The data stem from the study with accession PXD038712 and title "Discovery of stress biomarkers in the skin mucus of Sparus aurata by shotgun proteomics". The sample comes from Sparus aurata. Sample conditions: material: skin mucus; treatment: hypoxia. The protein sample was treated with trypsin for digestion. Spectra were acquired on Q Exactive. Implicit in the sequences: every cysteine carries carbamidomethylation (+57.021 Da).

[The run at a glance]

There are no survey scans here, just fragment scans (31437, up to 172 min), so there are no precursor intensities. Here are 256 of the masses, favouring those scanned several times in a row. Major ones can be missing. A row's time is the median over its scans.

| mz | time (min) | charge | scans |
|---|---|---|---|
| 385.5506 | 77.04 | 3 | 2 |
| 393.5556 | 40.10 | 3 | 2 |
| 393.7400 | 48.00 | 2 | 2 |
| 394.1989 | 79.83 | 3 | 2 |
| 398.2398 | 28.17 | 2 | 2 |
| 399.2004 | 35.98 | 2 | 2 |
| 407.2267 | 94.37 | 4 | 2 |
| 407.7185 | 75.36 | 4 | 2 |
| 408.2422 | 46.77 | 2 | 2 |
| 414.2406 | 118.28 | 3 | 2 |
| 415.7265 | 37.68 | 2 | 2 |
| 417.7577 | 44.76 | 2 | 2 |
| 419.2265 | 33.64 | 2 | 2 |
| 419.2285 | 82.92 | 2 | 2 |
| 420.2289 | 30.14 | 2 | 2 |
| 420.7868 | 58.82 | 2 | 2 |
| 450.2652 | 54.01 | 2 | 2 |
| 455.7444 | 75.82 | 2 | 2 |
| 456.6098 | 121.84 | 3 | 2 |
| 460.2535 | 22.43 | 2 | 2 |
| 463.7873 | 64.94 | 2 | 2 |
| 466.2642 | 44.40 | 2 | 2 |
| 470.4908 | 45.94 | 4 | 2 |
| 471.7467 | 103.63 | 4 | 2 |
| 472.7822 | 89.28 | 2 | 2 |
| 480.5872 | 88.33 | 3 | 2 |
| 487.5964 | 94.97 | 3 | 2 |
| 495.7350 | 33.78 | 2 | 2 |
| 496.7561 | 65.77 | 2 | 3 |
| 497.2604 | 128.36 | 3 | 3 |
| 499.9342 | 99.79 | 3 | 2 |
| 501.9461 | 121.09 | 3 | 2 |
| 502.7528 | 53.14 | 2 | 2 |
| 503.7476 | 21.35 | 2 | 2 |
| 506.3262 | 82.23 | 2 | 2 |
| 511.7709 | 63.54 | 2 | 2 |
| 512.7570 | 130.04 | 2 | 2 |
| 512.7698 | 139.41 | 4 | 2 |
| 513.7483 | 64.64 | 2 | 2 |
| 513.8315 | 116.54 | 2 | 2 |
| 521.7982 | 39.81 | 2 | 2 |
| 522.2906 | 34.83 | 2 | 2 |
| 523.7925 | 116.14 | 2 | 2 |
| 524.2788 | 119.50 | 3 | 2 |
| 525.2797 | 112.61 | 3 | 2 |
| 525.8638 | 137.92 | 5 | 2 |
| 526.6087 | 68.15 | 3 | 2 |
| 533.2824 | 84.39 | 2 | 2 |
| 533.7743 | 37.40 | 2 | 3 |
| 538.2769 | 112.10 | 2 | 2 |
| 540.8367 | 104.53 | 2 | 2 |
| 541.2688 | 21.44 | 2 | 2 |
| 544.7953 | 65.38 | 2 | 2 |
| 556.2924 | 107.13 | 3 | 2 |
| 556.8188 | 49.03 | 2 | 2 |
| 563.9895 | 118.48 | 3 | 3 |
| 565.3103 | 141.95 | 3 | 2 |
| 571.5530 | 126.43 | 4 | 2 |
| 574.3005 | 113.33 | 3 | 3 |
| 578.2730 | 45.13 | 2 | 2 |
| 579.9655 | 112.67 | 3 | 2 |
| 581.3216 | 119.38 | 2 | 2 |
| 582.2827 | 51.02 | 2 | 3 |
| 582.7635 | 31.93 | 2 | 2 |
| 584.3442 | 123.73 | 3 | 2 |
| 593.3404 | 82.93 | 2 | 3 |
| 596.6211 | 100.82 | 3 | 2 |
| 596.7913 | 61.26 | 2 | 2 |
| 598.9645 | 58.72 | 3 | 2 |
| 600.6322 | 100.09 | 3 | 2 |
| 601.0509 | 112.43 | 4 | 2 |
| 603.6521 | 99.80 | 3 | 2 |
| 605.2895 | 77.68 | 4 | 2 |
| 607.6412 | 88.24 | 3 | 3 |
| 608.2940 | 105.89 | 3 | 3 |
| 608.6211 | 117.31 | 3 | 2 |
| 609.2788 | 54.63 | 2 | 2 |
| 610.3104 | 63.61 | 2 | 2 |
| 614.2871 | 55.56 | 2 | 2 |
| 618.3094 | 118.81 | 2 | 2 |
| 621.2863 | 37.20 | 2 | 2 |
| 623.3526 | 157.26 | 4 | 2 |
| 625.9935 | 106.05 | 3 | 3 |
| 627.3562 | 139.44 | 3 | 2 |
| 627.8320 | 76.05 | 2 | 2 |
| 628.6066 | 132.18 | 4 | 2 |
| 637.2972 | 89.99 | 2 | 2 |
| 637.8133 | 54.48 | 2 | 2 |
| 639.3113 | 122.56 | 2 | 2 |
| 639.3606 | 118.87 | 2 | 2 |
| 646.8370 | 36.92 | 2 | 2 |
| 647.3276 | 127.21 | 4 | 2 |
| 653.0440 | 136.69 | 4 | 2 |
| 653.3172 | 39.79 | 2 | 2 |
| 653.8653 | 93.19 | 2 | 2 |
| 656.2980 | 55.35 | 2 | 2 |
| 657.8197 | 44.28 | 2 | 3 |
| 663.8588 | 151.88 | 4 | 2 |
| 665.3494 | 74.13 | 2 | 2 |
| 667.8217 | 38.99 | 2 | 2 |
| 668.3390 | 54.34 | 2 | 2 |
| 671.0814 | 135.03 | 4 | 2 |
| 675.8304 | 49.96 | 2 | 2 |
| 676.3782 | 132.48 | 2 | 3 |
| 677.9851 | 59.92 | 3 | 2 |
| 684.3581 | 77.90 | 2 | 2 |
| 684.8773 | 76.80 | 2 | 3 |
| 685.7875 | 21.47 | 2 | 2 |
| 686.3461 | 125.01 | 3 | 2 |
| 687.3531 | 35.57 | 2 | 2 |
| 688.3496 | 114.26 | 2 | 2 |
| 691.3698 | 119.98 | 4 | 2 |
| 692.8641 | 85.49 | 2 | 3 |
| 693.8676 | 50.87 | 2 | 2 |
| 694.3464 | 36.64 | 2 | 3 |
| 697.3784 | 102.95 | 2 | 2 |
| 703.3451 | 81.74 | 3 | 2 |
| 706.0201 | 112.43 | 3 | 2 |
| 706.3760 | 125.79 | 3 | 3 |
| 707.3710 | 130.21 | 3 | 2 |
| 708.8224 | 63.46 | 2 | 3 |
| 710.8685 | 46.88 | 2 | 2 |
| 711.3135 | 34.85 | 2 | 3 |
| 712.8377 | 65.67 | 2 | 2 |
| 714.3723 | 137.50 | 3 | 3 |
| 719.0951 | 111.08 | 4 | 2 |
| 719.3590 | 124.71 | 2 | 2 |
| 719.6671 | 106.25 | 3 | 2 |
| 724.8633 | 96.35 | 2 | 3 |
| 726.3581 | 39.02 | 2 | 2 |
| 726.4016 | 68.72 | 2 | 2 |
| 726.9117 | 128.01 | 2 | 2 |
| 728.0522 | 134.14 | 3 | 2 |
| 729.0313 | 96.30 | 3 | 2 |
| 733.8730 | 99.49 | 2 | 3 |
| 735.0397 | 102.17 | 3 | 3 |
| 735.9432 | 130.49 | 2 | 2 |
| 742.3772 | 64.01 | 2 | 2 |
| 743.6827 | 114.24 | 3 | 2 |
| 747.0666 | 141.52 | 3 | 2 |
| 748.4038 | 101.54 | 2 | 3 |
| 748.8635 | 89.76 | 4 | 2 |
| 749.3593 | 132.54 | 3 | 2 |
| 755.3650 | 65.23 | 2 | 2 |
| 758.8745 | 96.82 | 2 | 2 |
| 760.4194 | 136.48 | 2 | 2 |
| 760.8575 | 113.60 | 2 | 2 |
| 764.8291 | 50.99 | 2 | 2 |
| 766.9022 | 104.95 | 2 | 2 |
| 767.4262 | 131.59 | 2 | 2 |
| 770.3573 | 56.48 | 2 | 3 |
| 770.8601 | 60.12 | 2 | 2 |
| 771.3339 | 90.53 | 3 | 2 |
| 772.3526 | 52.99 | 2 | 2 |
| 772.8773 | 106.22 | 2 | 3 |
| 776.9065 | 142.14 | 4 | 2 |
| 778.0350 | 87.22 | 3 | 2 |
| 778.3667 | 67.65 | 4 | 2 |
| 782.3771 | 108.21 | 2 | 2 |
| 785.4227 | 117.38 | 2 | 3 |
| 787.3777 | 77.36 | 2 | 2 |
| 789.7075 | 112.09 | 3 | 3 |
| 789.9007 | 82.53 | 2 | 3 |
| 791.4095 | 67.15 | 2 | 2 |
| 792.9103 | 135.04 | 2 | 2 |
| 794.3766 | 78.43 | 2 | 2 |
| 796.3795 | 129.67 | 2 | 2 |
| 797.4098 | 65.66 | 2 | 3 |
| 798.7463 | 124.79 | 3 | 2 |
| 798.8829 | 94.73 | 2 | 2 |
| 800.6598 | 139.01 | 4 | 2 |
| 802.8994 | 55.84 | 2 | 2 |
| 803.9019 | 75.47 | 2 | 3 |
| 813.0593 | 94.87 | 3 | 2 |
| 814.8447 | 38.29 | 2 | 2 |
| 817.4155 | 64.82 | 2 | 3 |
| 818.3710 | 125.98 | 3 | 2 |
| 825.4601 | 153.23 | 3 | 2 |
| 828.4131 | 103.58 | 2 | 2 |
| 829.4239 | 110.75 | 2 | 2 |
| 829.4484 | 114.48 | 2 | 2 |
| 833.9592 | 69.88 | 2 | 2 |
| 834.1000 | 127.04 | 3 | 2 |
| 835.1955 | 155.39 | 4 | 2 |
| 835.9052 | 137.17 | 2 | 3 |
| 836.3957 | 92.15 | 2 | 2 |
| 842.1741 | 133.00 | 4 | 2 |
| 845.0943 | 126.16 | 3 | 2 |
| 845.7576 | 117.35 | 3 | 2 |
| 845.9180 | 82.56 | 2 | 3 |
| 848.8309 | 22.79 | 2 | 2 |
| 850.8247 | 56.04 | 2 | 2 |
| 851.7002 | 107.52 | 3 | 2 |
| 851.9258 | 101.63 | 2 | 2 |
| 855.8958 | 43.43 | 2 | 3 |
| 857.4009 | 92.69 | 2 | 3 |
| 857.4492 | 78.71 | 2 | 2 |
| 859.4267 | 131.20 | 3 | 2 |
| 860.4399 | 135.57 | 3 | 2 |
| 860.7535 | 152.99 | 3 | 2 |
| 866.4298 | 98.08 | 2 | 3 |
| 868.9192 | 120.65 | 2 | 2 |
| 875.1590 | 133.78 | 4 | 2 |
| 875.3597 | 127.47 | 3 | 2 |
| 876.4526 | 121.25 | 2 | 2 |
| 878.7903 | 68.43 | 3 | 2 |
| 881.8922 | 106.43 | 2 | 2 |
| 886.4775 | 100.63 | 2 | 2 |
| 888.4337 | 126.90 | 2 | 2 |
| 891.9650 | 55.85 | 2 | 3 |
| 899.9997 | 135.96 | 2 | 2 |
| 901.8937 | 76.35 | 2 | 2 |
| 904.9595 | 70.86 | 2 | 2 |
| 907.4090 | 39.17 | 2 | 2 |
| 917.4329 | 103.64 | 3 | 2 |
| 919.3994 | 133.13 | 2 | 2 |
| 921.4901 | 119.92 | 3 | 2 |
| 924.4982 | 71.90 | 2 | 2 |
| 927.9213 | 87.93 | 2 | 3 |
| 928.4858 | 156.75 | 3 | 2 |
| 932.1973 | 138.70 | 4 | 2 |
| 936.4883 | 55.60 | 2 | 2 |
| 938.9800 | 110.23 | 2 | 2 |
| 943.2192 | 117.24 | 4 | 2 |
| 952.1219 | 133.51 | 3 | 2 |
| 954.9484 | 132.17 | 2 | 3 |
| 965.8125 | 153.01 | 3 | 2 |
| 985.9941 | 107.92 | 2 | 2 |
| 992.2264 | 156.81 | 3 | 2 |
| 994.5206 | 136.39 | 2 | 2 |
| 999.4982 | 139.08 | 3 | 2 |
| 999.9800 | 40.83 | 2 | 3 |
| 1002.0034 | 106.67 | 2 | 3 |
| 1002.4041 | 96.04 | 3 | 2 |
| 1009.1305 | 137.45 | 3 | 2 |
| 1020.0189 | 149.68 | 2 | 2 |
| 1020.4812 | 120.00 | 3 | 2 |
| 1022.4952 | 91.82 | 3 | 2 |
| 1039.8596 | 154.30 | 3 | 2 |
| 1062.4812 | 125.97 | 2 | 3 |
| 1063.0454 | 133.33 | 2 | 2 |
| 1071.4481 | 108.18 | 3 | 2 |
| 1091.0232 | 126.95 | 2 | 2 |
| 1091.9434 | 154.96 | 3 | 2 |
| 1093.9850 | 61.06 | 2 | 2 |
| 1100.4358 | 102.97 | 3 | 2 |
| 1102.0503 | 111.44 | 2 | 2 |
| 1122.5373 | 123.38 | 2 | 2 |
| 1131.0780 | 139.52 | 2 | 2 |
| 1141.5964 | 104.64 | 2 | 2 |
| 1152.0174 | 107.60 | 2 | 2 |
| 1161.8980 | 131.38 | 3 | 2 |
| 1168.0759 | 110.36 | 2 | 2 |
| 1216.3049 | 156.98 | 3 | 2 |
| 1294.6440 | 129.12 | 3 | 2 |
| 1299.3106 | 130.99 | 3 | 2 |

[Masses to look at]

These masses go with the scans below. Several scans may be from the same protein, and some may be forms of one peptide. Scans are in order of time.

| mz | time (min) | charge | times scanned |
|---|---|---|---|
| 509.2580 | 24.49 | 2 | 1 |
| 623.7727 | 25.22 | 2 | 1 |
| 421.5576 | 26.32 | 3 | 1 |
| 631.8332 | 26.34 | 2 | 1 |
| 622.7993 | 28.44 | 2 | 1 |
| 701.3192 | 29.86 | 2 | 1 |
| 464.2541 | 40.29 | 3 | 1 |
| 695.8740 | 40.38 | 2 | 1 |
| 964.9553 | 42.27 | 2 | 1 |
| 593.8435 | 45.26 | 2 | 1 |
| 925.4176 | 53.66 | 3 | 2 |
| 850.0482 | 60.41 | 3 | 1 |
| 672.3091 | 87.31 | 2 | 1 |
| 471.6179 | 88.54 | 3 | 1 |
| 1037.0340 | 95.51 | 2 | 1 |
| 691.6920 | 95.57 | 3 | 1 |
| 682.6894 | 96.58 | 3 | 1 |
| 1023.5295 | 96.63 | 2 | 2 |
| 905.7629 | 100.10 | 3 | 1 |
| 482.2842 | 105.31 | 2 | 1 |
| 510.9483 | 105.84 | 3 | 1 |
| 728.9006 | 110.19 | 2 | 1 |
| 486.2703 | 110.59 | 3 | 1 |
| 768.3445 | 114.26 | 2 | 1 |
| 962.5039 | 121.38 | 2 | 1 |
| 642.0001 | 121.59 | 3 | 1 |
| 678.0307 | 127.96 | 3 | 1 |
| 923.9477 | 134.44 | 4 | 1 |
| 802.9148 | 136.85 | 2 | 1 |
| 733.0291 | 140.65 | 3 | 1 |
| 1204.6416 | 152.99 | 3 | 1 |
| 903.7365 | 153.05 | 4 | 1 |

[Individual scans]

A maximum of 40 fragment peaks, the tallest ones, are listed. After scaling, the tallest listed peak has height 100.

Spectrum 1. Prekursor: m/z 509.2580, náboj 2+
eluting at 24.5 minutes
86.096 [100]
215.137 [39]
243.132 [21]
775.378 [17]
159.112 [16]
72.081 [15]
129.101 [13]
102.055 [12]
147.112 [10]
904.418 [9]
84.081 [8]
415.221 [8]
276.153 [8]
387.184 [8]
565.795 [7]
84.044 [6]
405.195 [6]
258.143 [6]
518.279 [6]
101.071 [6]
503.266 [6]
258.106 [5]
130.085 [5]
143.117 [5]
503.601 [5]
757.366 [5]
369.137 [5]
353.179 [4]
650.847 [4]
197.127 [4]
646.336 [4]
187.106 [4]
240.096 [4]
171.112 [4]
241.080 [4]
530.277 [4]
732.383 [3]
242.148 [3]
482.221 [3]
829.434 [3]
Marked peaks:
147.112: y1+
276.153: y2+
405.195: y3+
518.279: y4+
646.336: y5+
775.378: y6+
904.418: y7+
243.132: b2+
129.101: y1-H2O+
130.085: y1-NH3+
258.143: y2-H2O+
387.184: y3-H2O+
757.366: y6-H2O+
482.221: b4-H2O+
215.137: a2+
240.096: EQ-H2O internal
242.148: QI internal
258.106: EQ internal
84.044: Imm-E-H2O
84.081: Imm-K-NH3
86.096: Imm-L/I
101.071: Imm-Q
102.055: Imm-E
ID: LEEQIEEK
How sure: very high
Source protein: a variant or close relative of Interferon-induced GTP-binding protein Mx (Mx3, C0L0J3)

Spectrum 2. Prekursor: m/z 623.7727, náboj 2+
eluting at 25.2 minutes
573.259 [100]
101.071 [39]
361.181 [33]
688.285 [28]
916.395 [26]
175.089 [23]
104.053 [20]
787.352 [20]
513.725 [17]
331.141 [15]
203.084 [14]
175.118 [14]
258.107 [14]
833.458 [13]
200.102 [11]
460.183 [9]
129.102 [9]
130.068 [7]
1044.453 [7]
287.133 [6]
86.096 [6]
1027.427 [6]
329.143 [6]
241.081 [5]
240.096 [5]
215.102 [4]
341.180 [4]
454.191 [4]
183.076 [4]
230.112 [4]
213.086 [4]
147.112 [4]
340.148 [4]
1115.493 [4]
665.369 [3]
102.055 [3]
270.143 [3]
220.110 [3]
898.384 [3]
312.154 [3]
Marked peaks:
175.118: y1+
361.181: y3+
573.259: y5+
287.133: y5++
688.285: y6+
787.352: y7+
916.395: y8+
1044.453: y9+
1115.493: y10+
203.084: b2+
331.141: b3+
460.183: b4+
898.384: y8-H2O+
1027.427: y9-NH3+
513.725: y9-H2O++
175.089: a2+
200.102: AQ internal
213.086: DP internal
215.102: VD internal
230.112: QE-CO internal
240.096: QE-H2O internal
258.107: QE internal
312.154: VDP internal
329.143: AQE internal
101.071: Imm-Q
102.055: Imm-E
104.053: Imm-M
ID: MAQEVDPDGER
How sure: very high
Source protein: Interferon-induced GTP-binding protein Mx (Mx3, C0L0J3)

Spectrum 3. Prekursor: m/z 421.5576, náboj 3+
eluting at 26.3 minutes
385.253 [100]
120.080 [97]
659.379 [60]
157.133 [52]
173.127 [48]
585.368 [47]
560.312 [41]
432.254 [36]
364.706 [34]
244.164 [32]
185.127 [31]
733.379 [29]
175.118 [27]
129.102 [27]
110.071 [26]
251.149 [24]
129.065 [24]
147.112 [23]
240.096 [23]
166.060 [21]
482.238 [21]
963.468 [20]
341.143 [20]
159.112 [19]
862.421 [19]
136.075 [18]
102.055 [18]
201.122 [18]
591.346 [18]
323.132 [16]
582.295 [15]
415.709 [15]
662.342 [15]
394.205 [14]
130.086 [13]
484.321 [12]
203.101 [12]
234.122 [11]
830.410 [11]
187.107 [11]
Marked peaks:
147.112: y1+
432.254: y3+
662.342: y5+
733.379: y6+
862.421: y7+
963.468: y8+
482.238: y8++
582.295: y10++
187.107: b2+
129.102: y1-H2O+
130.086: y1-NH3+
159.112: a2+
102.055: Imm-E
ID: VSLTEATEREK
How sure: very high
Source protein: a variant or close relative of Interferon-induced GTP-binding protein Mx (Mx3, C0L0J3)

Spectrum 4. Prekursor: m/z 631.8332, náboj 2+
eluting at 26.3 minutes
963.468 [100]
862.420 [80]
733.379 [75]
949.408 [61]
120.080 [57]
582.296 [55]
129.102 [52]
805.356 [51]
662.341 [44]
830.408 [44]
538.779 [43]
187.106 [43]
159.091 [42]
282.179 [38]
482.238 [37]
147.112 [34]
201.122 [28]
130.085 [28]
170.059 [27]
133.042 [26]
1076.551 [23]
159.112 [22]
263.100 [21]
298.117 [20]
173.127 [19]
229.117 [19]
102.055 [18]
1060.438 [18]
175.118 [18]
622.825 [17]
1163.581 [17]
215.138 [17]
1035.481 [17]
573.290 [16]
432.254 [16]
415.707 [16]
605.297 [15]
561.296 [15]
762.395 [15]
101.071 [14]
Same neutral mass as scan 3, in a different charge state and at about the same time. Shared peaks include that scan's y1+, y3+, y5+, y6+, y7+, y8+, y8++ and y10++.
Marked peaks:
147.112: y1+
432.254: y3+
561.296: y4+
662.341: y5+
733.379: y6+
862.420: y7+
963.468: y8+
482.238: y8++
1076.551: y9+
538.779: y9++
1163.581: y10+
582.296: y10++
187.106: b2+
129.102: y1-H2O+
130.085: y1-NH3+
573.290: y10-H2O++
282.179: b3-H2O+
159.112: a2+
622.825: p-H2O++
173.127: SL-CO internal
201.122: SL internal
215.138: LT internal
102.055: Imm-E
ID: VSLTEATEREK
How sure: very high
Source protein: a variant or close relative of Interferon-induced GTP-binding protein Mx (Mx3, C0L0J3)

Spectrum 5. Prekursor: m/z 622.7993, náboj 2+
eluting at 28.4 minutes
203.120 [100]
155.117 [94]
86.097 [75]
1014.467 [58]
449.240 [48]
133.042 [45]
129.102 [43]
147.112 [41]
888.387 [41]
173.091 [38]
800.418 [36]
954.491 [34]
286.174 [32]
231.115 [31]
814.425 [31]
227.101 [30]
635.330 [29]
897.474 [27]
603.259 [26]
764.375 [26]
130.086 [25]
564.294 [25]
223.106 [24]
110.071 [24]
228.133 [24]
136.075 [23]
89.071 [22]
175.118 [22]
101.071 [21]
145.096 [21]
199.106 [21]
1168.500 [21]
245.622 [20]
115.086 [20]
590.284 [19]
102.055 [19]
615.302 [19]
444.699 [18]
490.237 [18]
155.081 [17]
Marked peaks:
147.112: y1+
564.294: y6+
635.330: y7+
764.375: y8+
1014.467: y10+
231.115: b2+
129.102: y1-H2O+
130.086: y1-NH3+
203.120: a2+
102.055: Imm-E
136.075: Imm-Y
ID: VMSYEASATASK
How sure: high
Source protein: Interferon regulatory factor 2 binding protein 2 (IRF2BP2, A0A671VI52)

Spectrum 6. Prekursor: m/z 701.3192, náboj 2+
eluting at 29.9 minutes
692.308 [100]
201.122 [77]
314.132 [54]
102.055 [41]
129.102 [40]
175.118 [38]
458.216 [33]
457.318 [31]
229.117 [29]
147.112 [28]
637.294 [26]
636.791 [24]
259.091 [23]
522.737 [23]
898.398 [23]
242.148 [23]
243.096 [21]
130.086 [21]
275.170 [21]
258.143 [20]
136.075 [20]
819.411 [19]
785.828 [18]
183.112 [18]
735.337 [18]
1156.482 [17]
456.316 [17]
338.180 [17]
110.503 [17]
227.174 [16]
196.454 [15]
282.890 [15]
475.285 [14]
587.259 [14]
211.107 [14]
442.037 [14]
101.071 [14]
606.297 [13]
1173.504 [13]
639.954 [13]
Marked peaks:
175.118: y1+
338.180: y2+
458.216: y6++
522.737: y7++
1173.504: y8+
587.259: y8++
636.791: y9++
229.117: b2+
606.297: y4-NH3+
735.337: y5-NH3+
898.398: y6-NH3+
1156.482: y8-NH3+
211.107: b2-H2O+
102.055: a1+
201.122: a2+
692.308: p-H2O++
259.091: EE internal
136.075: Imm-Y
637.294: y9++ M+1
ID: EVEEYEERYR
How sure: very high
Source protein: Interferon-induced GTP-binding protein Mx (Mx3, C0L0J3)

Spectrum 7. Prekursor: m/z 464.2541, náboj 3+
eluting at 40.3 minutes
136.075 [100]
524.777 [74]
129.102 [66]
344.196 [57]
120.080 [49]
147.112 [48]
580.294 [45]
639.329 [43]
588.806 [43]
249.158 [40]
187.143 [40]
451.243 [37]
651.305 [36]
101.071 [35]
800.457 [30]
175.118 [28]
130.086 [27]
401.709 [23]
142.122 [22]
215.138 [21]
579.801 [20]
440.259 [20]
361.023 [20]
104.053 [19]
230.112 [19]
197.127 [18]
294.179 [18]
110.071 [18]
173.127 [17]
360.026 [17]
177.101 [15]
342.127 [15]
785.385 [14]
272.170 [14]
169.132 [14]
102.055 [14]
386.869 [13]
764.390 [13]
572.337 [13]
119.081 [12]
Marked peaks:
175.118: y1+
272.170: y2+
344.196: y6++
401.709: y7++
451.243: y8++
524.777: y9++
588.806: y10++
639.329: y11++
215.138: b2+
785.385: y7-NH3+
579.801: y10-H2O++
580.294: y10-NH3++
197.127: b2-H2O+
187.143: a2+
230.112: TQ internal
101.071: Imm-Q
120.080: Imm-F
ID: LTQFVDTTGRPR
How sure: very high
Source protein: calcium/calmodulin-dependent protein kinase (camk2g, A0A671WWU9)

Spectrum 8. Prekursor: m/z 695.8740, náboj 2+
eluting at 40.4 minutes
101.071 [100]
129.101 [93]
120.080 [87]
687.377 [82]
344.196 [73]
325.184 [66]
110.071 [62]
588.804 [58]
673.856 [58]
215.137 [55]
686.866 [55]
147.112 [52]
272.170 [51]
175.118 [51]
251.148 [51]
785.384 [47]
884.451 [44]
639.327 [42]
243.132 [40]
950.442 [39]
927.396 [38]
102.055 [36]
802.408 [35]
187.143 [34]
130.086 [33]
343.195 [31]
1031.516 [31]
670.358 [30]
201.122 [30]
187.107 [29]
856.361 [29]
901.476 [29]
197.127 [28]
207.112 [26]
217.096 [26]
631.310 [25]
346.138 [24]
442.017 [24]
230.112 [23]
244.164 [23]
The same neutral mass as scan 7, at another charge and at about the same time. Shared peaks include that scan's b2+, y1+, y2+, y6++, y10++ and y11++.
Marked peaks:
175.118: y1+
272.170: y2+
687.377: y6+
344.196: y6++
802.408: y7+
901.476: y8+
588.804: y10++
639.327: y11++
215.137: b2+
343.195: b3+
670.358: y6-NH3+
785.384: y7-NH3+
884.451: y8-NH3+
1031.516: y9-NH3+
197.127: b2-H2O+
325.184: b3-H2O+
187.143: a2+
686.866: p-H2O++
230.112: TQ internal
101.071: Imm-Q
120.080: Imm-F
ID: LTQFVDTTGRPR
How sure: very high
Source protein: calcium/calmodulin-dependent protein kinase (camk2g, A0A671WWU9)

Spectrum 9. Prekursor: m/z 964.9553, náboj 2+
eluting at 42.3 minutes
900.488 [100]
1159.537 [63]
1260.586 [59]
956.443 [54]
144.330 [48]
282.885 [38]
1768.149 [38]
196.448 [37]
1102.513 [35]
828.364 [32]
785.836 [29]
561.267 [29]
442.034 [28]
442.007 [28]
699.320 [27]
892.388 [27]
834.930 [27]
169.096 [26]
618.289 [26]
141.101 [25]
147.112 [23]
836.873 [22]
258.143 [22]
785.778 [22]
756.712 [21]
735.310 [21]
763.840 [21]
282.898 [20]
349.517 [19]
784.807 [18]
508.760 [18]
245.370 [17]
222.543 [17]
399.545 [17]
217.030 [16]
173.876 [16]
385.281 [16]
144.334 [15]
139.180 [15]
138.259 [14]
Marked peaks:
147.112: y1+
561.267: y5+
618.289: y6+
1102.513: y12+
1159.537: y13+
1260.586: y14+
169.096: b2+
141.101: a2+
956.443: p-NH3++
ID: APVSDAQTGPSASAAGPMDAK
How sure: high
Source protein: Lysine-specific histone demethylase (KDM1A, A0A671V9X6)

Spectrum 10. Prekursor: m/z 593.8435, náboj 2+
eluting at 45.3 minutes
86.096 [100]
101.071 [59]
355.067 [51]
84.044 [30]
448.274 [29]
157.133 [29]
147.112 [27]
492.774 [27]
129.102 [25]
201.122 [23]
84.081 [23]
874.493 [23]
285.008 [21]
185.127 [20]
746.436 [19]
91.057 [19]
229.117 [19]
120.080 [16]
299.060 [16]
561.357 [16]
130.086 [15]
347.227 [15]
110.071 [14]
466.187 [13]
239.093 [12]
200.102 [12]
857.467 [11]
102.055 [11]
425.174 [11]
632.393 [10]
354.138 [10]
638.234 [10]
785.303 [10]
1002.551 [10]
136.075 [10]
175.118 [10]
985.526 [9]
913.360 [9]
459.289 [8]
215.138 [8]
Marked peaks:
147.112: y1+
347.227: y3+
448.274: y4+
561.357: y5+
632.393: y6+
746.436: y7+
874.493: y8+
1002.551: y9+
185.127: b2+
129.102: y1-H2O+
130.086: y1-NH3+
857.467: y8-NH3+
985.526: y9-NH3+
492.774: y9-H2O++
157.133: a2+
200.102: AQ internal
201.122: SL internal
215.138: IT internal
84.044: Imm-Q-NH3
84.081: Imm-K-NH3
86.096: Imm-L/I
101.071: Imm-Q
ID: LAQQNAITSLK
How sure: very high
Source protein: non-specific protein-tyrosine kinase (PTK2B, A0A671V7Z7)

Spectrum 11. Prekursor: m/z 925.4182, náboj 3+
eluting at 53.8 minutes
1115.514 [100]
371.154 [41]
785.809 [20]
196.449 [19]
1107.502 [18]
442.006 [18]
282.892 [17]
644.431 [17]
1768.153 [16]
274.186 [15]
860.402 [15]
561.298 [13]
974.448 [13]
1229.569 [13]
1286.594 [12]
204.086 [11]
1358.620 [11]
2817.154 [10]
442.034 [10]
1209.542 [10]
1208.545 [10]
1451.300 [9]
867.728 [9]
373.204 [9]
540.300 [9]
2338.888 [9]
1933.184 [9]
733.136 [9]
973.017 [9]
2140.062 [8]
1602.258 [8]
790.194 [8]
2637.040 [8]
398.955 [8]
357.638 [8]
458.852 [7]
Marked peaks:
274.186: y2+
561.298: y5+
1229.569: y12+
1286.594: y13+
860.402: y17++
974.448: y19++
1115.514: y23++
1208.545: y25++
371.154: PSGE internal
ID: SSPSGEPGGAPMPHQAGPGGVDQDSAEVR
How sure: high
Source protein: Lysine-specific histone demethylase (KDM1A, A0A671V9X6)

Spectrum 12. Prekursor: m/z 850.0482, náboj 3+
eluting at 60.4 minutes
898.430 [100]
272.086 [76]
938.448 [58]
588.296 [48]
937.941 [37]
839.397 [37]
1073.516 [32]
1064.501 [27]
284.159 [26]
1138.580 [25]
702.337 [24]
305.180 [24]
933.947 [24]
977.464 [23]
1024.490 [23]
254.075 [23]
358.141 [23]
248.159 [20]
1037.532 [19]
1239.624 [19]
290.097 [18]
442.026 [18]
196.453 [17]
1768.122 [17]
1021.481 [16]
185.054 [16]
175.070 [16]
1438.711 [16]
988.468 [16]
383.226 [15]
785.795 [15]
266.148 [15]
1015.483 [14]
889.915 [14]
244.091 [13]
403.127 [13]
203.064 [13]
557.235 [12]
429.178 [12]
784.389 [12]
Marked peaks:
248.159: y2+
305.180: y3+
588.296: y6+
702.337: y7+
839.397: y8+
1037.532: y10+
1138.580: y11+
1239.624: y12+
1438.711: y14+
784.389: y15++
898.430: y17++
933.947: y18++
977.464: y19++
1064.501: y21++
203.064: b2+
290.097: b3+
889.915: y17-NH3++
185.054: b2-H2O+
272.086: b3-H2O+
403.127: b4-H2O+
175.070: a2+
244.091: ADG internal
358.141: PME internal
429.178: APME internal
557.235: PMEAQ internal
ID: DSSMSSSAPMEAQTTVVHNPADGTK
How sure: very high
Source protein: a variant or close relative of calcium/calmodulin-dependent protein kinase (camk2g, A0A671WWU9)

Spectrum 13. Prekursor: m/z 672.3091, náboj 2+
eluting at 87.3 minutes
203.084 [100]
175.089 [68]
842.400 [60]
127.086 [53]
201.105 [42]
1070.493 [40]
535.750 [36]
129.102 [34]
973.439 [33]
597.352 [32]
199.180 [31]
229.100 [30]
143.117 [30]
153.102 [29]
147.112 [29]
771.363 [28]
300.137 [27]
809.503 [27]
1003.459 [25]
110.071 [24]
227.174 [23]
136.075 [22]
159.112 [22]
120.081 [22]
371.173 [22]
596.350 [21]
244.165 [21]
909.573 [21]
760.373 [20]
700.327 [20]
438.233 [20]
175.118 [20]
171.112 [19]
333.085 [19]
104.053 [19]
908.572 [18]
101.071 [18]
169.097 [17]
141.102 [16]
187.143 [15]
Marked peaks:
147.112: y1+
438.233: y3+
700.327: y5+
771.363: y6+
842.400: y7+
973.439: y8+
1070.493: y9+
535.750: y9++
203.084: b2+
371.173: b4+
129.102: y1-H2O+
175.089: a2+
141.102: AP-CO internal
169.097: AP internal
201.105: PM-CO internal
229.100: PM internal
300.137: MAP internal
101.071: Imm-Q
104.053: Imm-M
120.081: Imm-F
136.075: Imm-Y
ID: AMAPMAAFDYQK
How sure: very high
Source protein: Desmoglein-2-like (LOC115592030, A0A671UXE2)

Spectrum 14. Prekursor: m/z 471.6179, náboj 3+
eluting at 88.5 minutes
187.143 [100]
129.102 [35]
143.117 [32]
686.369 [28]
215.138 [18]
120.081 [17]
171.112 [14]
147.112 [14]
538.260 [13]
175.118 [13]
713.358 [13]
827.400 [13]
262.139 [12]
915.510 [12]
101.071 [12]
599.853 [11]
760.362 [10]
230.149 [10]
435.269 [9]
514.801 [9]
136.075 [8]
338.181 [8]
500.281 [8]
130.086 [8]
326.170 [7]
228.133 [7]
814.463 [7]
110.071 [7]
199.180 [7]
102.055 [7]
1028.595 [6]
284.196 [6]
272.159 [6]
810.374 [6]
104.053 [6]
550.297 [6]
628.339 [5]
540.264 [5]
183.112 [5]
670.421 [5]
Marked peaks:
147.112: y1+
262.139: y2+
686.369: y6+
814.463: y7+
915.510: y8+
1028.595: y9+
514.801: y9++
599.853: y11++
215.138: b2+
272.159: b3+
129.102: y1-H2O+
130.086: y1-NH3+
187.143: a2+
143.117: LG-CO internal
171.112: LG internal
230.149: TK internal
284.196: LGI internal
326.170: PDL internal
540.264: PDLVD internal
ID: TLGILTKPDLVDK
How sure: very high
Source protein: Interferon-induced GTP-binding protein Mx (Mx3, C0L0J3)

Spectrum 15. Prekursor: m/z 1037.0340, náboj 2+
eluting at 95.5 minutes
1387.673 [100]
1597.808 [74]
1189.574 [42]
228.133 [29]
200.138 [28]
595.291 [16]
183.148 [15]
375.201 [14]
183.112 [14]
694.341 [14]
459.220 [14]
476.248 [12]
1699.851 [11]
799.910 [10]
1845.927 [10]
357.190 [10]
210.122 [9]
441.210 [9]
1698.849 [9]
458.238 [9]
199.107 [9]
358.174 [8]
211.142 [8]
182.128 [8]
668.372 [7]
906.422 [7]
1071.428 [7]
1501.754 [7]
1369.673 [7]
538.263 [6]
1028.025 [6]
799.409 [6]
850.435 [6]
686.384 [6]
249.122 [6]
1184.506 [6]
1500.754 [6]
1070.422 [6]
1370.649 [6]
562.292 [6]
Marked peaks:
562.292: y5+
906.422: y8+
1189.574: y11+
595.291: y11++
1387.673: y13+
694.341: y13++
1500.754: y14+
1597.808: y15+
799.409: y15++
1698.849: y16+
1845.927: y17+
228.133: b2+
375.201: b3+
476.248: b4+
686.384: b6+
1369.673: y13-H2O+
1370.649: y13-NH3+
210.122: b2-H2O+
357.190: b3-H2O+
358.174: b3-NH3+
458.238: b4-H2O+
459.220: b4-NH3+
668.372: b6-H2O+
200.138: a2+
1028.025: p-H2O++
183.148: PL-CO internal
199.107: TP internal
211.142: PL internal
249.122: FT internal
799.910: y15++ M+1
1501.754: y14+ M+1
1699.851: y16+ M+1
ID: QVFTPLPTPSVNTENSVSR
How sure: high
Source protein: Desmoglein-2-like (LOC115592030, A0A671UXE2)

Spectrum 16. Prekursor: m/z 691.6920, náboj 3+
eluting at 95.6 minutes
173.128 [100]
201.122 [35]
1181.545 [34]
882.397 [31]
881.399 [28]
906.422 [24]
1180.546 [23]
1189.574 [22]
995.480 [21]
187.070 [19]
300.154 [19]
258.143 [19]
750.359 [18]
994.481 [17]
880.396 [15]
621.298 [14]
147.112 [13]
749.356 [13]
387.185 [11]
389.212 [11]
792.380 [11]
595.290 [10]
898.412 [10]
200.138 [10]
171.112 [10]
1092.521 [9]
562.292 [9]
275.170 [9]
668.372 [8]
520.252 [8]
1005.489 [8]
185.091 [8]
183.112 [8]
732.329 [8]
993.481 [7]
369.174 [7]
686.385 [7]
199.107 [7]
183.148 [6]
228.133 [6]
Same neutral mass as scan 15, at another charge and at about the same time. Recurring here: that scan's b2+, b6+, y5+, y8+, y11+ and y11++.
Marked peaks:
562.292: y5+
792.380: y7+
906.422: y8+
1005.489: y9+
1092.521: y10+
1189.574: y11+
595.290: y11++
228.133: b2+
686.385: b6+
668.372: b6-H2O+
200.138: a2+
ID: QVFTPLPTPSVNTENSVSR
How sure: high
Source protein: Desmoglein-2-like (LOC115592030, A0A671UXE2)

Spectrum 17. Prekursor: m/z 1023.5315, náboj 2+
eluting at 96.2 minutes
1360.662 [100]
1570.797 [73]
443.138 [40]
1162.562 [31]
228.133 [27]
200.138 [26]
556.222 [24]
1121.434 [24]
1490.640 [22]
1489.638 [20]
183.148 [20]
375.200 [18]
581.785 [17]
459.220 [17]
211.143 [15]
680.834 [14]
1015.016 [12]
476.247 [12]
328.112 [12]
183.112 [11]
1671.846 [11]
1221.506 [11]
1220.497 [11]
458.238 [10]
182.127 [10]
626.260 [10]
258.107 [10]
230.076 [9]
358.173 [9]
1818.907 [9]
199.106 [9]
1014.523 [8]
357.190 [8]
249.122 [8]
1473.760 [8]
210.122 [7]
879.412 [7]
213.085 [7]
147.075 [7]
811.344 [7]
Marked peaks:
879.412: y8+
1162.562: y11+
581.785: y11++
1360.662: y13+
680.834: y13++
1570.797: y15+
1671.846: y16+
1818.907: y17+
228.133: b2+
375.200: b3+
476.247: b4+
210.122: b2-H2O+
357.190: b3-H2O+
358.173: b3-NH3+
458.238: b4-H2O+
459.220: b4-NH3+
200.138: a2+
1014.523: p-H2O++
1015.016: p-NH3++
199.106: TP internal
249.122: FT internal
ID: QVFTPLPTPSVNTESSVSR
How sure: high
Source protein: a variant or close relative of Desmoglein-2-like (LOC115592030, A0A671UXE2)
Another precursor seems to contribute: LPDDDPTAVSCTFSCTMK (2+, m/z 1022.94): b2+ 211.143, b5+ 556.222, y5+ 626.260, y9+ 1121.434, y10+ 1220.497, y13+ 1489.638

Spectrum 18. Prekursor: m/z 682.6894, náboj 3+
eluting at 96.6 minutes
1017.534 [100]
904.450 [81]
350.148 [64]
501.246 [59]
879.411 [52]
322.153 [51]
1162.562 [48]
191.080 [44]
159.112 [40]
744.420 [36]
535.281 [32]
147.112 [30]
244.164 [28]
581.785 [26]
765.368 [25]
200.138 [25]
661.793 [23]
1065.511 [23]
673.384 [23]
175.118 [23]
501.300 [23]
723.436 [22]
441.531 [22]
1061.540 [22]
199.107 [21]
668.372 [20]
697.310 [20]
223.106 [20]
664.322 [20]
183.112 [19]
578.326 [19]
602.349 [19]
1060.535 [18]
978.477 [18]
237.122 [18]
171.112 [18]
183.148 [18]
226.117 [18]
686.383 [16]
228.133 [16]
The same neutral mass as scan 17, in a different charge state and at about the same time. Shared peaks include scan 17's b2+, y8+, y11+ and y11++.
Marked peaks:
175.118: y1+
535.281: y5+
664.322: y6+
765.368: y7+
879.411: y8+
978.477: y9+
1065.511: y10+
1162.562: y11+
581.785: y11++
228.133: b2+
686.383: b6+
668.372: b6-H2O+
200.138: a2+
ID: QVFTPLPTPSVNTESSVSR
How sure: very high
Source protein: a variant or close relative of Desmoglein-2-like (LOC115592030, A0A671UXE2)

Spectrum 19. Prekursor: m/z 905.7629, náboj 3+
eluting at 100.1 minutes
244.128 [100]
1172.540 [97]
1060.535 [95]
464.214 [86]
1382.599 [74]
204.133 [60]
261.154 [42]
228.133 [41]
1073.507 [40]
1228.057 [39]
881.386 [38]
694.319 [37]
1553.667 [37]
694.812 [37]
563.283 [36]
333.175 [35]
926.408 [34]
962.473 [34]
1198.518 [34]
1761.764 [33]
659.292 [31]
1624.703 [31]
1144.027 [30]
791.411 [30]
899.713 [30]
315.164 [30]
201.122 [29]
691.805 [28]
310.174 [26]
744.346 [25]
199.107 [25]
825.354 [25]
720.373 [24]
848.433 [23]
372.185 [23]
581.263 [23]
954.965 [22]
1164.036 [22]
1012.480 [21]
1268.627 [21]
Marked peaks:
204.133: y2+
333.175: y3+
464.214: y4+
563.283: y5+
694.319: y6+
825.354: y7+
926.408: y8+
1198.518: y11+
1382.599: y13+
691.805: y13++
1553.667: y15+
1624.703: y16+
1761.764: y17+
881.386: y17++
1144.027: y23++
1172.540: y24++
244.128: b3+
372.185: b4+
315.164: y3-H2O+
1228.057: y25-NH3++
228.133: VQ internal
ID: SGVQGGGANLIHAGNPSGSQTMMVMEGK
How sure: very high
Source protein: Desmoglein-2-like (LOC115592030, A0A671UXE2)

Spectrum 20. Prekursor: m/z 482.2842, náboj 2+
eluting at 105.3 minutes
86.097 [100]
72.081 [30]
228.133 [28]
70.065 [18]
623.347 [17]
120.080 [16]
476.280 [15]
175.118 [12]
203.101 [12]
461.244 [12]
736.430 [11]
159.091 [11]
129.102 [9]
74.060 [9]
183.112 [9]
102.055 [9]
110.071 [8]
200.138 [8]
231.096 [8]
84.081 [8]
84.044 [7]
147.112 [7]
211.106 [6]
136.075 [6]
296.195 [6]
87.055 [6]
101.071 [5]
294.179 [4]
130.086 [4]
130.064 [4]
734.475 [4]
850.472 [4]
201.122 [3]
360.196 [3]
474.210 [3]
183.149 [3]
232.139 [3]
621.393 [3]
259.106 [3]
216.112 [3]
Marked peaks:
175.118: y1+
476.280: y4+
623.347: y5+
736.430: y6+
850.472: y7+
228.133: b2+
211.106: b2-NH3+
200.138: a2+
74.060: Imm-T
86.097: Imm-L/I
87.055: Imm-N
120.080: Imm-F
ID: LNIFSTLR
How sure: very high
Source protein: Interferon-induced GTP-binding protein Mx (Mx3, C0L0J3)

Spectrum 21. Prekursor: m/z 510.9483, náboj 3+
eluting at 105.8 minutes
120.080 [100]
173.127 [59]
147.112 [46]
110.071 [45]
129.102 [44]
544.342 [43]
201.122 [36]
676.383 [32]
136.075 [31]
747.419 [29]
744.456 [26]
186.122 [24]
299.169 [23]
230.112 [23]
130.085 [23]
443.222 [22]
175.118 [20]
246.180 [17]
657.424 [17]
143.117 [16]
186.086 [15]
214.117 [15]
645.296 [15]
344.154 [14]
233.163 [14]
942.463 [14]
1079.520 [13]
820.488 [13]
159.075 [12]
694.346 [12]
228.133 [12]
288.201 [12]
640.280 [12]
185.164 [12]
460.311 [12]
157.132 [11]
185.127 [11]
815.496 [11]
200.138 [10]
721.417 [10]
Marked peaks:
147.112: y1+
246.180: y2+
544.342: y5+
657.424: y6+
744.456: y7+
815.496: y8+
230.112: b2+
344.154: b3+
443.222: b4+
645.296: b6+
129.102: y1-H2O+
130.085: y1-NH3+
214.117: AAA internal
299.169: IAN internal
ID: TQNVMAAASIANIVK
How sure: very high
Source protein: T-complex protein 1 subunit alpha (TCP1, A0A671UZ95)

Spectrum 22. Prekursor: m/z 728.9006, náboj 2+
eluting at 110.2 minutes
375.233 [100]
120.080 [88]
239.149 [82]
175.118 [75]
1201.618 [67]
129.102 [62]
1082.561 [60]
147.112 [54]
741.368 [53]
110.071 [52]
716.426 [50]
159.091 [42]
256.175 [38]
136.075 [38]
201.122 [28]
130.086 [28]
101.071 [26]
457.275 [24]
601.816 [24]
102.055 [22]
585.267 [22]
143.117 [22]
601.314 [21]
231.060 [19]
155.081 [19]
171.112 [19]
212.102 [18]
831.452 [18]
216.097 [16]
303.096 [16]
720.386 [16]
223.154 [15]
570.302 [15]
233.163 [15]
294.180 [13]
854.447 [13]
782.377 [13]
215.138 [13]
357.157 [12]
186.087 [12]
Marked peaks:
175.118: y1+
375.233: y3+
716.426: y6+
831.452: y7+
1201.618: y10+
601.314: y10++
256.175: b2+
741.368: b6+
854.447: b7+
1082.561: b9+
239.149: b2-NH3+
720.386: p-NH3++
201.122: SL internal
601.816: y10++ M+1
ID: VRPCIDLIDSLR
How sure: very high
Source protein: Interferon-induced GTP-binding protein Mx (Mx3, C0L0J3)

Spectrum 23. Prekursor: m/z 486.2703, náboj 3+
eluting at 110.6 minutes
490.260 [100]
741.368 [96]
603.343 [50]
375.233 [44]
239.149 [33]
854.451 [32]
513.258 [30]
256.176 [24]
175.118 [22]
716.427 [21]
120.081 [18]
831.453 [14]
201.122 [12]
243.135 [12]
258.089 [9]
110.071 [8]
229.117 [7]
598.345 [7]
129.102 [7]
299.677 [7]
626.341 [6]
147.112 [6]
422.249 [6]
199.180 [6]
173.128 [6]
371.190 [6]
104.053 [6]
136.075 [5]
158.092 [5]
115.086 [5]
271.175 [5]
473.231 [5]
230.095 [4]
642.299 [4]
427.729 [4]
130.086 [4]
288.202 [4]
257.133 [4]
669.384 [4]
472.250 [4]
Same neutral mass as scan 22, in a different charge state and at about the same time. The peaks in common include scan 22's b2+, b6+, b7+, y1+, y3+, y6+ and y7+.
Marked peaks:
175.118: y1+
288.202: y2+
375.233: y3+
490.260: y4+
603.343: y5+
716.427: y6+
831.453: y7+
256.176: b2+
513.258: b4+
257.133: b4++
626.341: b5+
741.368: b6+
371.190: b6++
854.451: b7+
427.729: b7++
158.092: y1-NH3+
271.175: y2-NH3+
472.250: y4-H2O+
473.231: y4-NH3+
239.149: b2-NH3+
120.081: b2-NH3++
598.345: a5+
173.128: SL-CO internal
201.122: SL internal
229.117: ID internal
230.095: PC-CO internal
258.089: PC internal
ID: VRPCIDLIDSLR
How sure: very high
Source protein: Interferon-induced GTP-binding protein Mx (Mx3, C0L0J3)

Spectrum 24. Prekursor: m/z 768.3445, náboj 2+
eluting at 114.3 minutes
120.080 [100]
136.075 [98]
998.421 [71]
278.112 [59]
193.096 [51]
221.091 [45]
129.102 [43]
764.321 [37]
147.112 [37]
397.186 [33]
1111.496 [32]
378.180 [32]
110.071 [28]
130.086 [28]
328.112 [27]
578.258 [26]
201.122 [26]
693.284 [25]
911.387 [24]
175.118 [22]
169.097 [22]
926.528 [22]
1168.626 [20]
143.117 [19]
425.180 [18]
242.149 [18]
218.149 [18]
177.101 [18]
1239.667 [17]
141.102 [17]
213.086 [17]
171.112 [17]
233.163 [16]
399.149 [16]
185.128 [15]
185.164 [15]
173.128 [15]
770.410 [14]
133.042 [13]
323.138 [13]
Marked peaks:
147.112: y1+
218.149: y2+
378.180: y3+
578.258: y5+
693.284: y6+
764.321: y7+
911.387: y8+
998.421: y9+
1111.496: y10+
221.091: b2+
278.112: b3+
425.180: b4+
129.102: y1-H2O+
130.086: y1-NH3+
201.122: y2-NH3+
193.096: a2+
397.186: a4+
120.080: Imm-F
133.042: Imm-C(cam)
136.075: Imm-Y
ID: GYGFISFADAECAK
How sure: very high
Source protein: RNA-binding protein 39 (RBM39, A0A671XHN3)

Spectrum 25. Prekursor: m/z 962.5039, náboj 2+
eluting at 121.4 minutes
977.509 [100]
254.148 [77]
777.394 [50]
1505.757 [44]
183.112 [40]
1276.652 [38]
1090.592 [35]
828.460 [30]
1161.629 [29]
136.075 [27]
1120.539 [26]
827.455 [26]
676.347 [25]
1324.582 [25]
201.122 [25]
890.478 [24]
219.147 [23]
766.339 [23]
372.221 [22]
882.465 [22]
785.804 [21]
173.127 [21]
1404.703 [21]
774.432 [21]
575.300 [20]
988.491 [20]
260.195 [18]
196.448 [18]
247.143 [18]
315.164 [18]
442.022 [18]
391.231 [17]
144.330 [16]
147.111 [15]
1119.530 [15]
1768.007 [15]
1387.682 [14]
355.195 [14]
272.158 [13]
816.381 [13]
Marked peaks:
147.111: y1+
260.195: y2+
575.300: y5+
676.347: y6+
777.394: y7+
890.478: y8+
977.509: y9+
1090.592: y10+
1161.629: y11+
1276.652: y12+
1404.703: y13+
1505.757: y14+
201.122: b2+
272.158: b3+
1387.682: y13-NH3+
183.112: b2-H2O+
254.148: b3-H2O+
816.381: b8-H2O+
173.127: a2+
ID: VTAFTQDAISLTTGEELK
How sure: very high
Source protein: Interferon-induced GTP-binding protein Mx (Mx3, C0L0J3)

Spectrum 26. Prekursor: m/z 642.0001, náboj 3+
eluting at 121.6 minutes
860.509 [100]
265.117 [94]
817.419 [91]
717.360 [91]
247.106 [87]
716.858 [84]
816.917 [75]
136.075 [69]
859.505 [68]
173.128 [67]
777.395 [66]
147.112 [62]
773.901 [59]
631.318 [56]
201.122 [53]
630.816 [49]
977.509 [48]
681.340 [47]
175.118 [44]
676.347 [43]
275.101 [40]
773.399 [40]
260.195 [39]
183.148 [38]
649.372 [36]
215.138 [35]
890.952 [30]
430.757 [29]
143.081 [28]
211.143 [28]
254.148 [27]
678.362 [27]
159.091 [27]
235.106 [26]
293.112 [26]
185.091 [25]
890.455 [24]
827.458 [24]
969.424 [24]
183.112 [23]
Same neutral mass as scan 25, at another charge and at about the same time. Shared peaks include scan 25's b2+, y1+, y2+, y6+, y7+ and y9+.
Marked peaks:
147.112: y1+
260.195: y2+
676.347: y6+
777.395: y7+
977.509: y9+
201.122: b2+
183.112: b2-H2O+
254.148: b3-H2O+
173.128: a2+
ID: VTAFTQDAISLTTGEELK
How sure: high
Source protein: Interferon-induced GTP-binding protein Mx (Mx3, C0L0J3)

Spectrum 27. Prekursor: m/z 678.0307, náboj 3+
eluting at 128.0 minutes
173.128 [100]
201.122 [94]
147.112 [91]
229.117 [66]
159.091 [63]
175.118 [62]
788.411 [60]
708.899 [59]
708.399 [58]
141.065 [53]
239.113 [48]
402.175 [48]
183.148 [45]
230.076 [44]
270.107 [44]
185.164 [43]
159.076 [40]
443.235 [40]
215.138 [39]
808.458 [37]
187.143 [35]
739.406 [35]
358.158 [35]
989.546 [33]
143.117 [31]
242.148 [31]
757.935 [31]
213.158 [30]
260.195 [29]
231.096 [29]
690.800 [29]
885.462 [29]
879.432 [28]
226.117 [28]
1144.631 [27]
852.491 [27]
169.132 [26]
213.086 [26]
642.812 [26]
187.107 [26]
Marked peaks:
147.112: y1+
260.195: y2+
852.491: y7+
989.546: y8+
708.399: y12++
757.935: y13++
808.458: y14++
159.076: b2+
141.065: b2-H2O+
270.107: b3-H2O+
708.899: y12++ M+1
ID: GTEETVVDIVHNEVIHLK
How sure: high
Source protein: Interferon-induced GTP-binding protein Mx (Mx3, C0L0J3)

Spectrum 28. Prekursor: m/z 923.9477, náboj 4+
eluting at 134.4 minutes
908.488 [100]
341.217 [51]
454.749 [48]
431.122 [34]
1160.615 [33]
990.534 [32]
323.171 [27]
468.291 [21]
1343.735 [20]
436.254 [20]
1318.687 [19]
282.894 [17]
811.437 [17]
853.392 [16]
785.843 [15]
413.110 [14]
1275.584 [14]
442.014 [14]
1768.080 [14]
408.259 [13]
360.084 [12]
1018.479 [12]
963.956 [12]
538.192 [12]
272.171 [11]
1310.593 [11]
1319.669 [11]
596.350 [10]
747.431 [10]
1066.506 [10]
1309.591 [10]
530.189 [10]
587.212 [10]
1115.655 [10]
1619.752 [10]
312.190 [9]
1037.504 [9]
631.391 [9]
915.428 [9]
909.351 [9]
Marked peaks:
272.171: y2+
468.291: y4+
596.350: y5+
811.437: y8+
908.488: y9+
454.749: y9++
1343.735: y14+
312.190: PIT internal
323.171: PGPA internal
436.254: PGPAI internal
ID: GSYSYVAAGSSGNDYDLMAQPITPGPAIPGASQPVPR at M+1
How sure: low
Runners-up: GSYSYVAAGSSGN[Deamidated]DYDLMAQPITPGPAIPGASQPVPR (very low)
The extra dalton could be deamidation or an isotope peak.
Source protein: Lysine-specific histone demethylase (KDM1A, A0A671V9X6), if the peptide is right

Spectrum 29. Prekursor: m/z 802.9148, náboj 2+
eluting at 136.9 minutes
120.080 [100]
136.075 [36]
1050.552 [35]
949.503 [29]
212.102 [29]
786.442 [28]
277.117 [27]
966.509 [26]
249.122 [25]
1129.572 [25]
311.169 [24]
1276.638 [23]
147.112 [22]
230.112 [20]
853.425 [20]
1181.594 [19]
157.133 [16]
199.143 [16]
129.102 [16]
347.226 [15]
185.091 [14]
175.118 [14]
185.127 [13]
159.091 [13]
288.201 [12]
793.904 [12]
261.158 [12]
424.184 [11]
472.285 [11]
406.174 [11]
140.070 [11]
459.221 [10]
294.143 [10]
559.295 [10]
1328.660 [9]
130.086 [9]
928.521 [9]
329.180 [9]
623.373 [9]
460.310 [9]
Marked peaks:
147.112: y1+
347.226: y3+
460.310: y4+
623.373: y5+
853.425: y7+
966.509: y8+
1129.572: y9+
1276.638: y10+
230.112: b2+
329.180: b3+
129.102: y1-H2O+
130.086: y1-NH3+
212.102: b2-H2O+
311.169: b3-H2O+
459.221: b4-NH3+
793.904: p-H2O++
120.080: Imm-F
136.075: Imm-Y
ID: QTVFYLDDYLTVK
How sure: very high
Source protein: type I protein arginine methyltransferase (PRMT1, A0A671YIK0)

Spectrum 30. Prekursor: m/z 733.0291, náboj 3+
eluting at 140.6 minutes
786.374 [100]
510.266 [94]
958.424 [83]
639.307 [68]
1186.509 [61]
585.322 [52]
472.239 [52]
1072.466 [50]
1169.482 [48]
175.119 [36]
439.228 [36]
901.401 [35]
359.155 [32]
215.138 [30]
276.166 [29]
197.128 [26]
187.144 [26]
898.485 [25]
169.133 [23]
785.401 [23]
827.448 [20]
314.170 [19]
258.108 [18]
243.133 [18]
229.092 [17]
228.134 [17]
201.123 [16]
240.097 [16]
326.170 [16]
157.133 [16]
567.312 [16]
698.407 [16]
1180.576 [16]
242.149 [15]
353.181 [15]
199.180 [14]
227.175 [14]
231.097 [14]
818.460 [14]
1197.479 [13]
Marked peaks:
175.119: y1+
276.166: y2+
439.228: y3+
510.266: y4+
639.307: y5+
786.374: y6+
901.401: y7+
958.424: y8+
1072.466: y9+
1186.509: y10+
215.138: b2+
472.239: b4+
585.322: b5+
698.407: b6+
827.448: b7+
898.485: b8+
1169.482: y10-NH3+
197.128: b2-H2O+
326.170: b3-H2O+
567.312: b5-H2O+
187.144: a2+
199.180: LI-CO internal
227.175: LI internal
228.134: IN internal
229.092: NN internal
231.097: TE internal
240.097: EQ-H2O internal
242.149: QL internal
243.133: IE internal
258.108: EQ internal
314.170: IEA internal
359.155: TEQ internal
ID: ITEQLIEAINNGDFEAYTR
How sure: very high
Source protein: calcium/calmodulin-dependent protein kinase (camk2g, A0A671WWU9)

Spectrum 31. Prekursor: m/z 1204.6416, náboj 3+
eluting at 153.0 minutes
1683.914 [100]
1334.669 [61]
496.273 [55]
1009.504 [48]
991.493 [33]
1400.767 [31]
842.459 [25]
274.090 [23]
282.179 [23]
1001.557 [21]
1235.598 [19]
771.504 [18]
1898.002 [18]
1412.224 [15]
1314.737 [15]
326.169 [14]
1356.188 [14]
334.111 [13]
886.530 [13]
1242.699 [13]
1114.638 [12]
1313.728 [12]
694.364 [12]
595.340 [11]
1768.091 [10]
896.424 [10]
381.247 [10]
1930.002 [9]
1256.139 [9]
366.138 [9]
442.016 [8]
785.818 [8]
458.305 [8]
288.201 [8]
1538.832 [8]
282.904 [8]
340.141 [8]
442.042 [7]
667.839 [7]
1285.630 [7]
Marked peaks:
288.201: y2+
458.305: y4+
771.504: y7+
886.530: y8+
1001.557: y9+
1114.638: y10+
1242.699: y11+
1313.728: y12+
1400.767: y13+
1683.914: y16+
842.459: y16++
1898.002: y18+
340.141: b3+
694.364: b6+
896.424: b8+
1009.504: b9+
1235.598: b11+
1334.669: b12+
667.839: b12++
991.493: b9-H2O+
282.179: PAL internal
326.169: PEV internal
381.247: VPAL internal
496.273: PALVD internal
595.340: PALVDV internal
1314.737: y12+ M+1
ID: AMHIQLDSLPEVPALVDVPSVSAQLDDSLLGLLR
How sure: high
Source protein: Cytokine receptor-like factor 3 (LOC115575493, A0A671X5X8)

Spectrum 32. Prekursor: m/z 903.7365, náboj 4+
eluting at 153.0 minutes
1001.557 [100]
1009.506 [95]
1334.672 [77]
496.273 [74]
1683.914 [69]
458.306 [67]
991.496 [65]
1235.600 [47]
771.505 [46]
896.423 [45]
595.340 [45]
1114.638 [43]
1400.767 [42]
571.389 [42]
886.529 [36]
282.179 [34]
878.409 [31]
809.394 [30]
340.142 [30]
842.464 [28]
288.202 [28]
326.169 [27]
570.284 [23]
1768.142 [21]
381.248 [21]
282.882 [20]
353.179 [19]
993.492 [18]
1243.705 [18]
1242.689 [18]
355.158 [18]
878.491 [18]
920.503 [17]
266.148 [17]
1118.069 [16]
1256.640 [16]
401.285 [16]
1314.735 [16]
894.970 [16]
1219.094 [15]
The same neutral mass as scan 31, at another charge and at about the same time. Recurring here: that scan's y7+, y8+, y9+, y10+, y11+, y13+, y16+ and y16++.
Marked peaks:
288.202: y2+
401.285: y3+
458.306: y4+
571.389: y5+
771.505: y7+
886.529: y8+
1001.557: y9+
1114.638: y10+
1242.689: y11+
1400.767: y13+
1683.914: y16+
842.464: y16++
340.142: b3+
809.394: b7+
896.423: b8+
1009.506: b9+
1235.600: b11+
1334.672: b12+
878.409: b8-H2O+
991.496: b9-H2O+
282.179: PAL internal
326.169: PEV internal
381.248: VPAL internal
496.273: PALVD internal
570.284: PSVSAQ internal
595.340: PALVDV internal
ID: AMHIQLDSLPEVPALVDVPSVSAQLDDSLLGLLR
How sure: very high
Source protein: Cytokine receptor-like factor 3 (LOC115575493, A0A671X5X8)

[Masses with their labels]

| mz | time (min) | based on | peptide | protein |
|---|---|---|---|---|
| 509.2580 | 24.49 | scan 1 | LEEQIEEK | a variant or close relative of Mx3 |
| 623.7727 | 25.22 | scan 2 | MAQEVDPDGER | Mx3 |
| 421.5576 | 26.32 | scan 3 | VSLTEATEREK | a variant or close relative of Mx3 |
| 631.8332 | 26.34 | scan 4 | VSLTEATEREK | a variant or close relative of Mx3 |
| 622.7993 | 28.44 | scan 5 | VMSYEASATASK | IRF2BP2 |
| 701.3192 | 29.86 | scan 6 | EVEEYEERYR | Mx3 |
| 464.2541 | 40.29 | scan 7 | LTQFVDTTGRPR | camk2g |
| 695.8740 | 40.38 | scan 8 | LTQFVDTTGRPR | camk2g |
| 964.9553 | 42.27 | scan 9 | APVSDAQTGPSASAAGPMDAK | KDM1A |
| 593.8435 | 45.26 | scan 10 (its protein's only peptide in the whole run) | LAQQNAITSLK | PTK2B (rests on one peptide) |
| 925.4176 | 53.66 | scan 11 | SSPSGEPGGAPMPHQAGPGGVDQDSAEVR | KDM1A |
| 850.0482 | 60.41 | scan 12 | DSSMSSSAPMEAQTTVVHNPADGTK | a variant or close relative of camk2g |
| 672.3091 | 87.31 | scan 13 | AMAPMAAFDYQK | Desmoglein-2-like (A0A671UXE2) |
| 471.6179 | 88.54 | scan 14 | TLGILTKPDLVDK | Mx3 |
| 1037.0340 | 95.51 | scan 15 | QVFTPLPTPSVNTENSVSR | Desmoglein-2-like (A0A671UXE2) |
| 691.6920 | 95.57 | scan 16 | QVFTPLPTPSVNTENSVSR | Desmoglein-2-like (A0A671UXE2) |
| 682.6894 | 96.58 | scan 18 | QVFTPLPTPSVNTESSVSR | a variant or close relative of Desmoglein-2-like (A0A671UXE2) |
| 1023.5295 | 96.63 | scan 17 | QVFTPLPTPSVNTESSVSR | a variant or close relative of Desmoglein-2-like (A0A671UXE2) |
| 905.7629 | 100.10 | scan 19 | SGVQGGGANLIHAGNPSGSQTMMVMEGK | Desmoglein-2-like (A0A671UXE2) |
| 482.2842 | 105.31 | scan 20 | LNIFSTLR | Mx3 |
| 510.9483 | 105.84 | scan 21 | TQNVMAAASIANIVK | TCP1 |
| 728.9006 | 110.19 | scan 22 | VRPCIDLIDSLR | Mx3 |
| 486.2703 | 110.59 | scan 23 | VRPCIDLIDSLR | Mx3 |
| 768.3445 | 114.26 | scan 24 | GYGFISFADAECAK | RBM39 |
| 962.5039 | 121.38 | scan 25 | VTAFTQDAISLTTGEELK | Mx3 |
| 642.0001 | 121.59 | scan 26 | VTAFTQDAISLTTGEELK | Mx3 |
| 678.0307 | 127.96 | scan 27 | GTEETVVDIVHNEVIHLK | Mx3 |
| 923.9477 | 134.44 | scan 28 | GSYSYVAAGSSGNDYDLMAQPITPGPAIPGASQPVPR at M+1 (uncertain) | KDM1A, if the peptide is right |
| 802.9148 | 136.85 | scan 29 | QTVFYLDDYLTVK | PRMT1 |
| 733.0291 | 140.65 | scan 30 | ITEQLIEAINNGDFEAYTR | camk2g |
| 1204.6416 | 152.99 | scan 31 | AMHIQLDSLPEVPALVDVPSVSAQLDDSLLGLLR | Cytokine receptor-like factor 3 (A0A671X5X8) |
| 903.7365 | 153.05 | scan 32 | AMHIQLDSLPEVPALVDVPSVSAQLDDSLLGLLR | Cytokine receptor-like factor 3 (A0A671X5X8) |

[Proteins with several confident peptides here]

- Scans 1, 2, 3, 4, 6, 14, 20, 22, 23, 25, 26 and 27: 9 peptides of Interferon-induced GTP-binding protein Mx (Mx3, C0L0J3) or of its close relatives.
- Scans 7, 8, 12 and 30: 3 peptides of calcium/calmodulin-dependent protein kinase (camk2g, A0A671WWU9) or of its close relatives.
- Scans 9 and 11: 2 peptides of Lysine-specific histone demethylase (KDM1A, A0A671V9X6). These scans cover residues 56-76 and 81-109 of its 858 residues. Scan 28 may belong here too.
- Scans 13, 15, 16, 17, 18 and 19: 4 peptides of Desmoglein-2-like (LOC115592030, A0A671UXE2) or of its close relatives.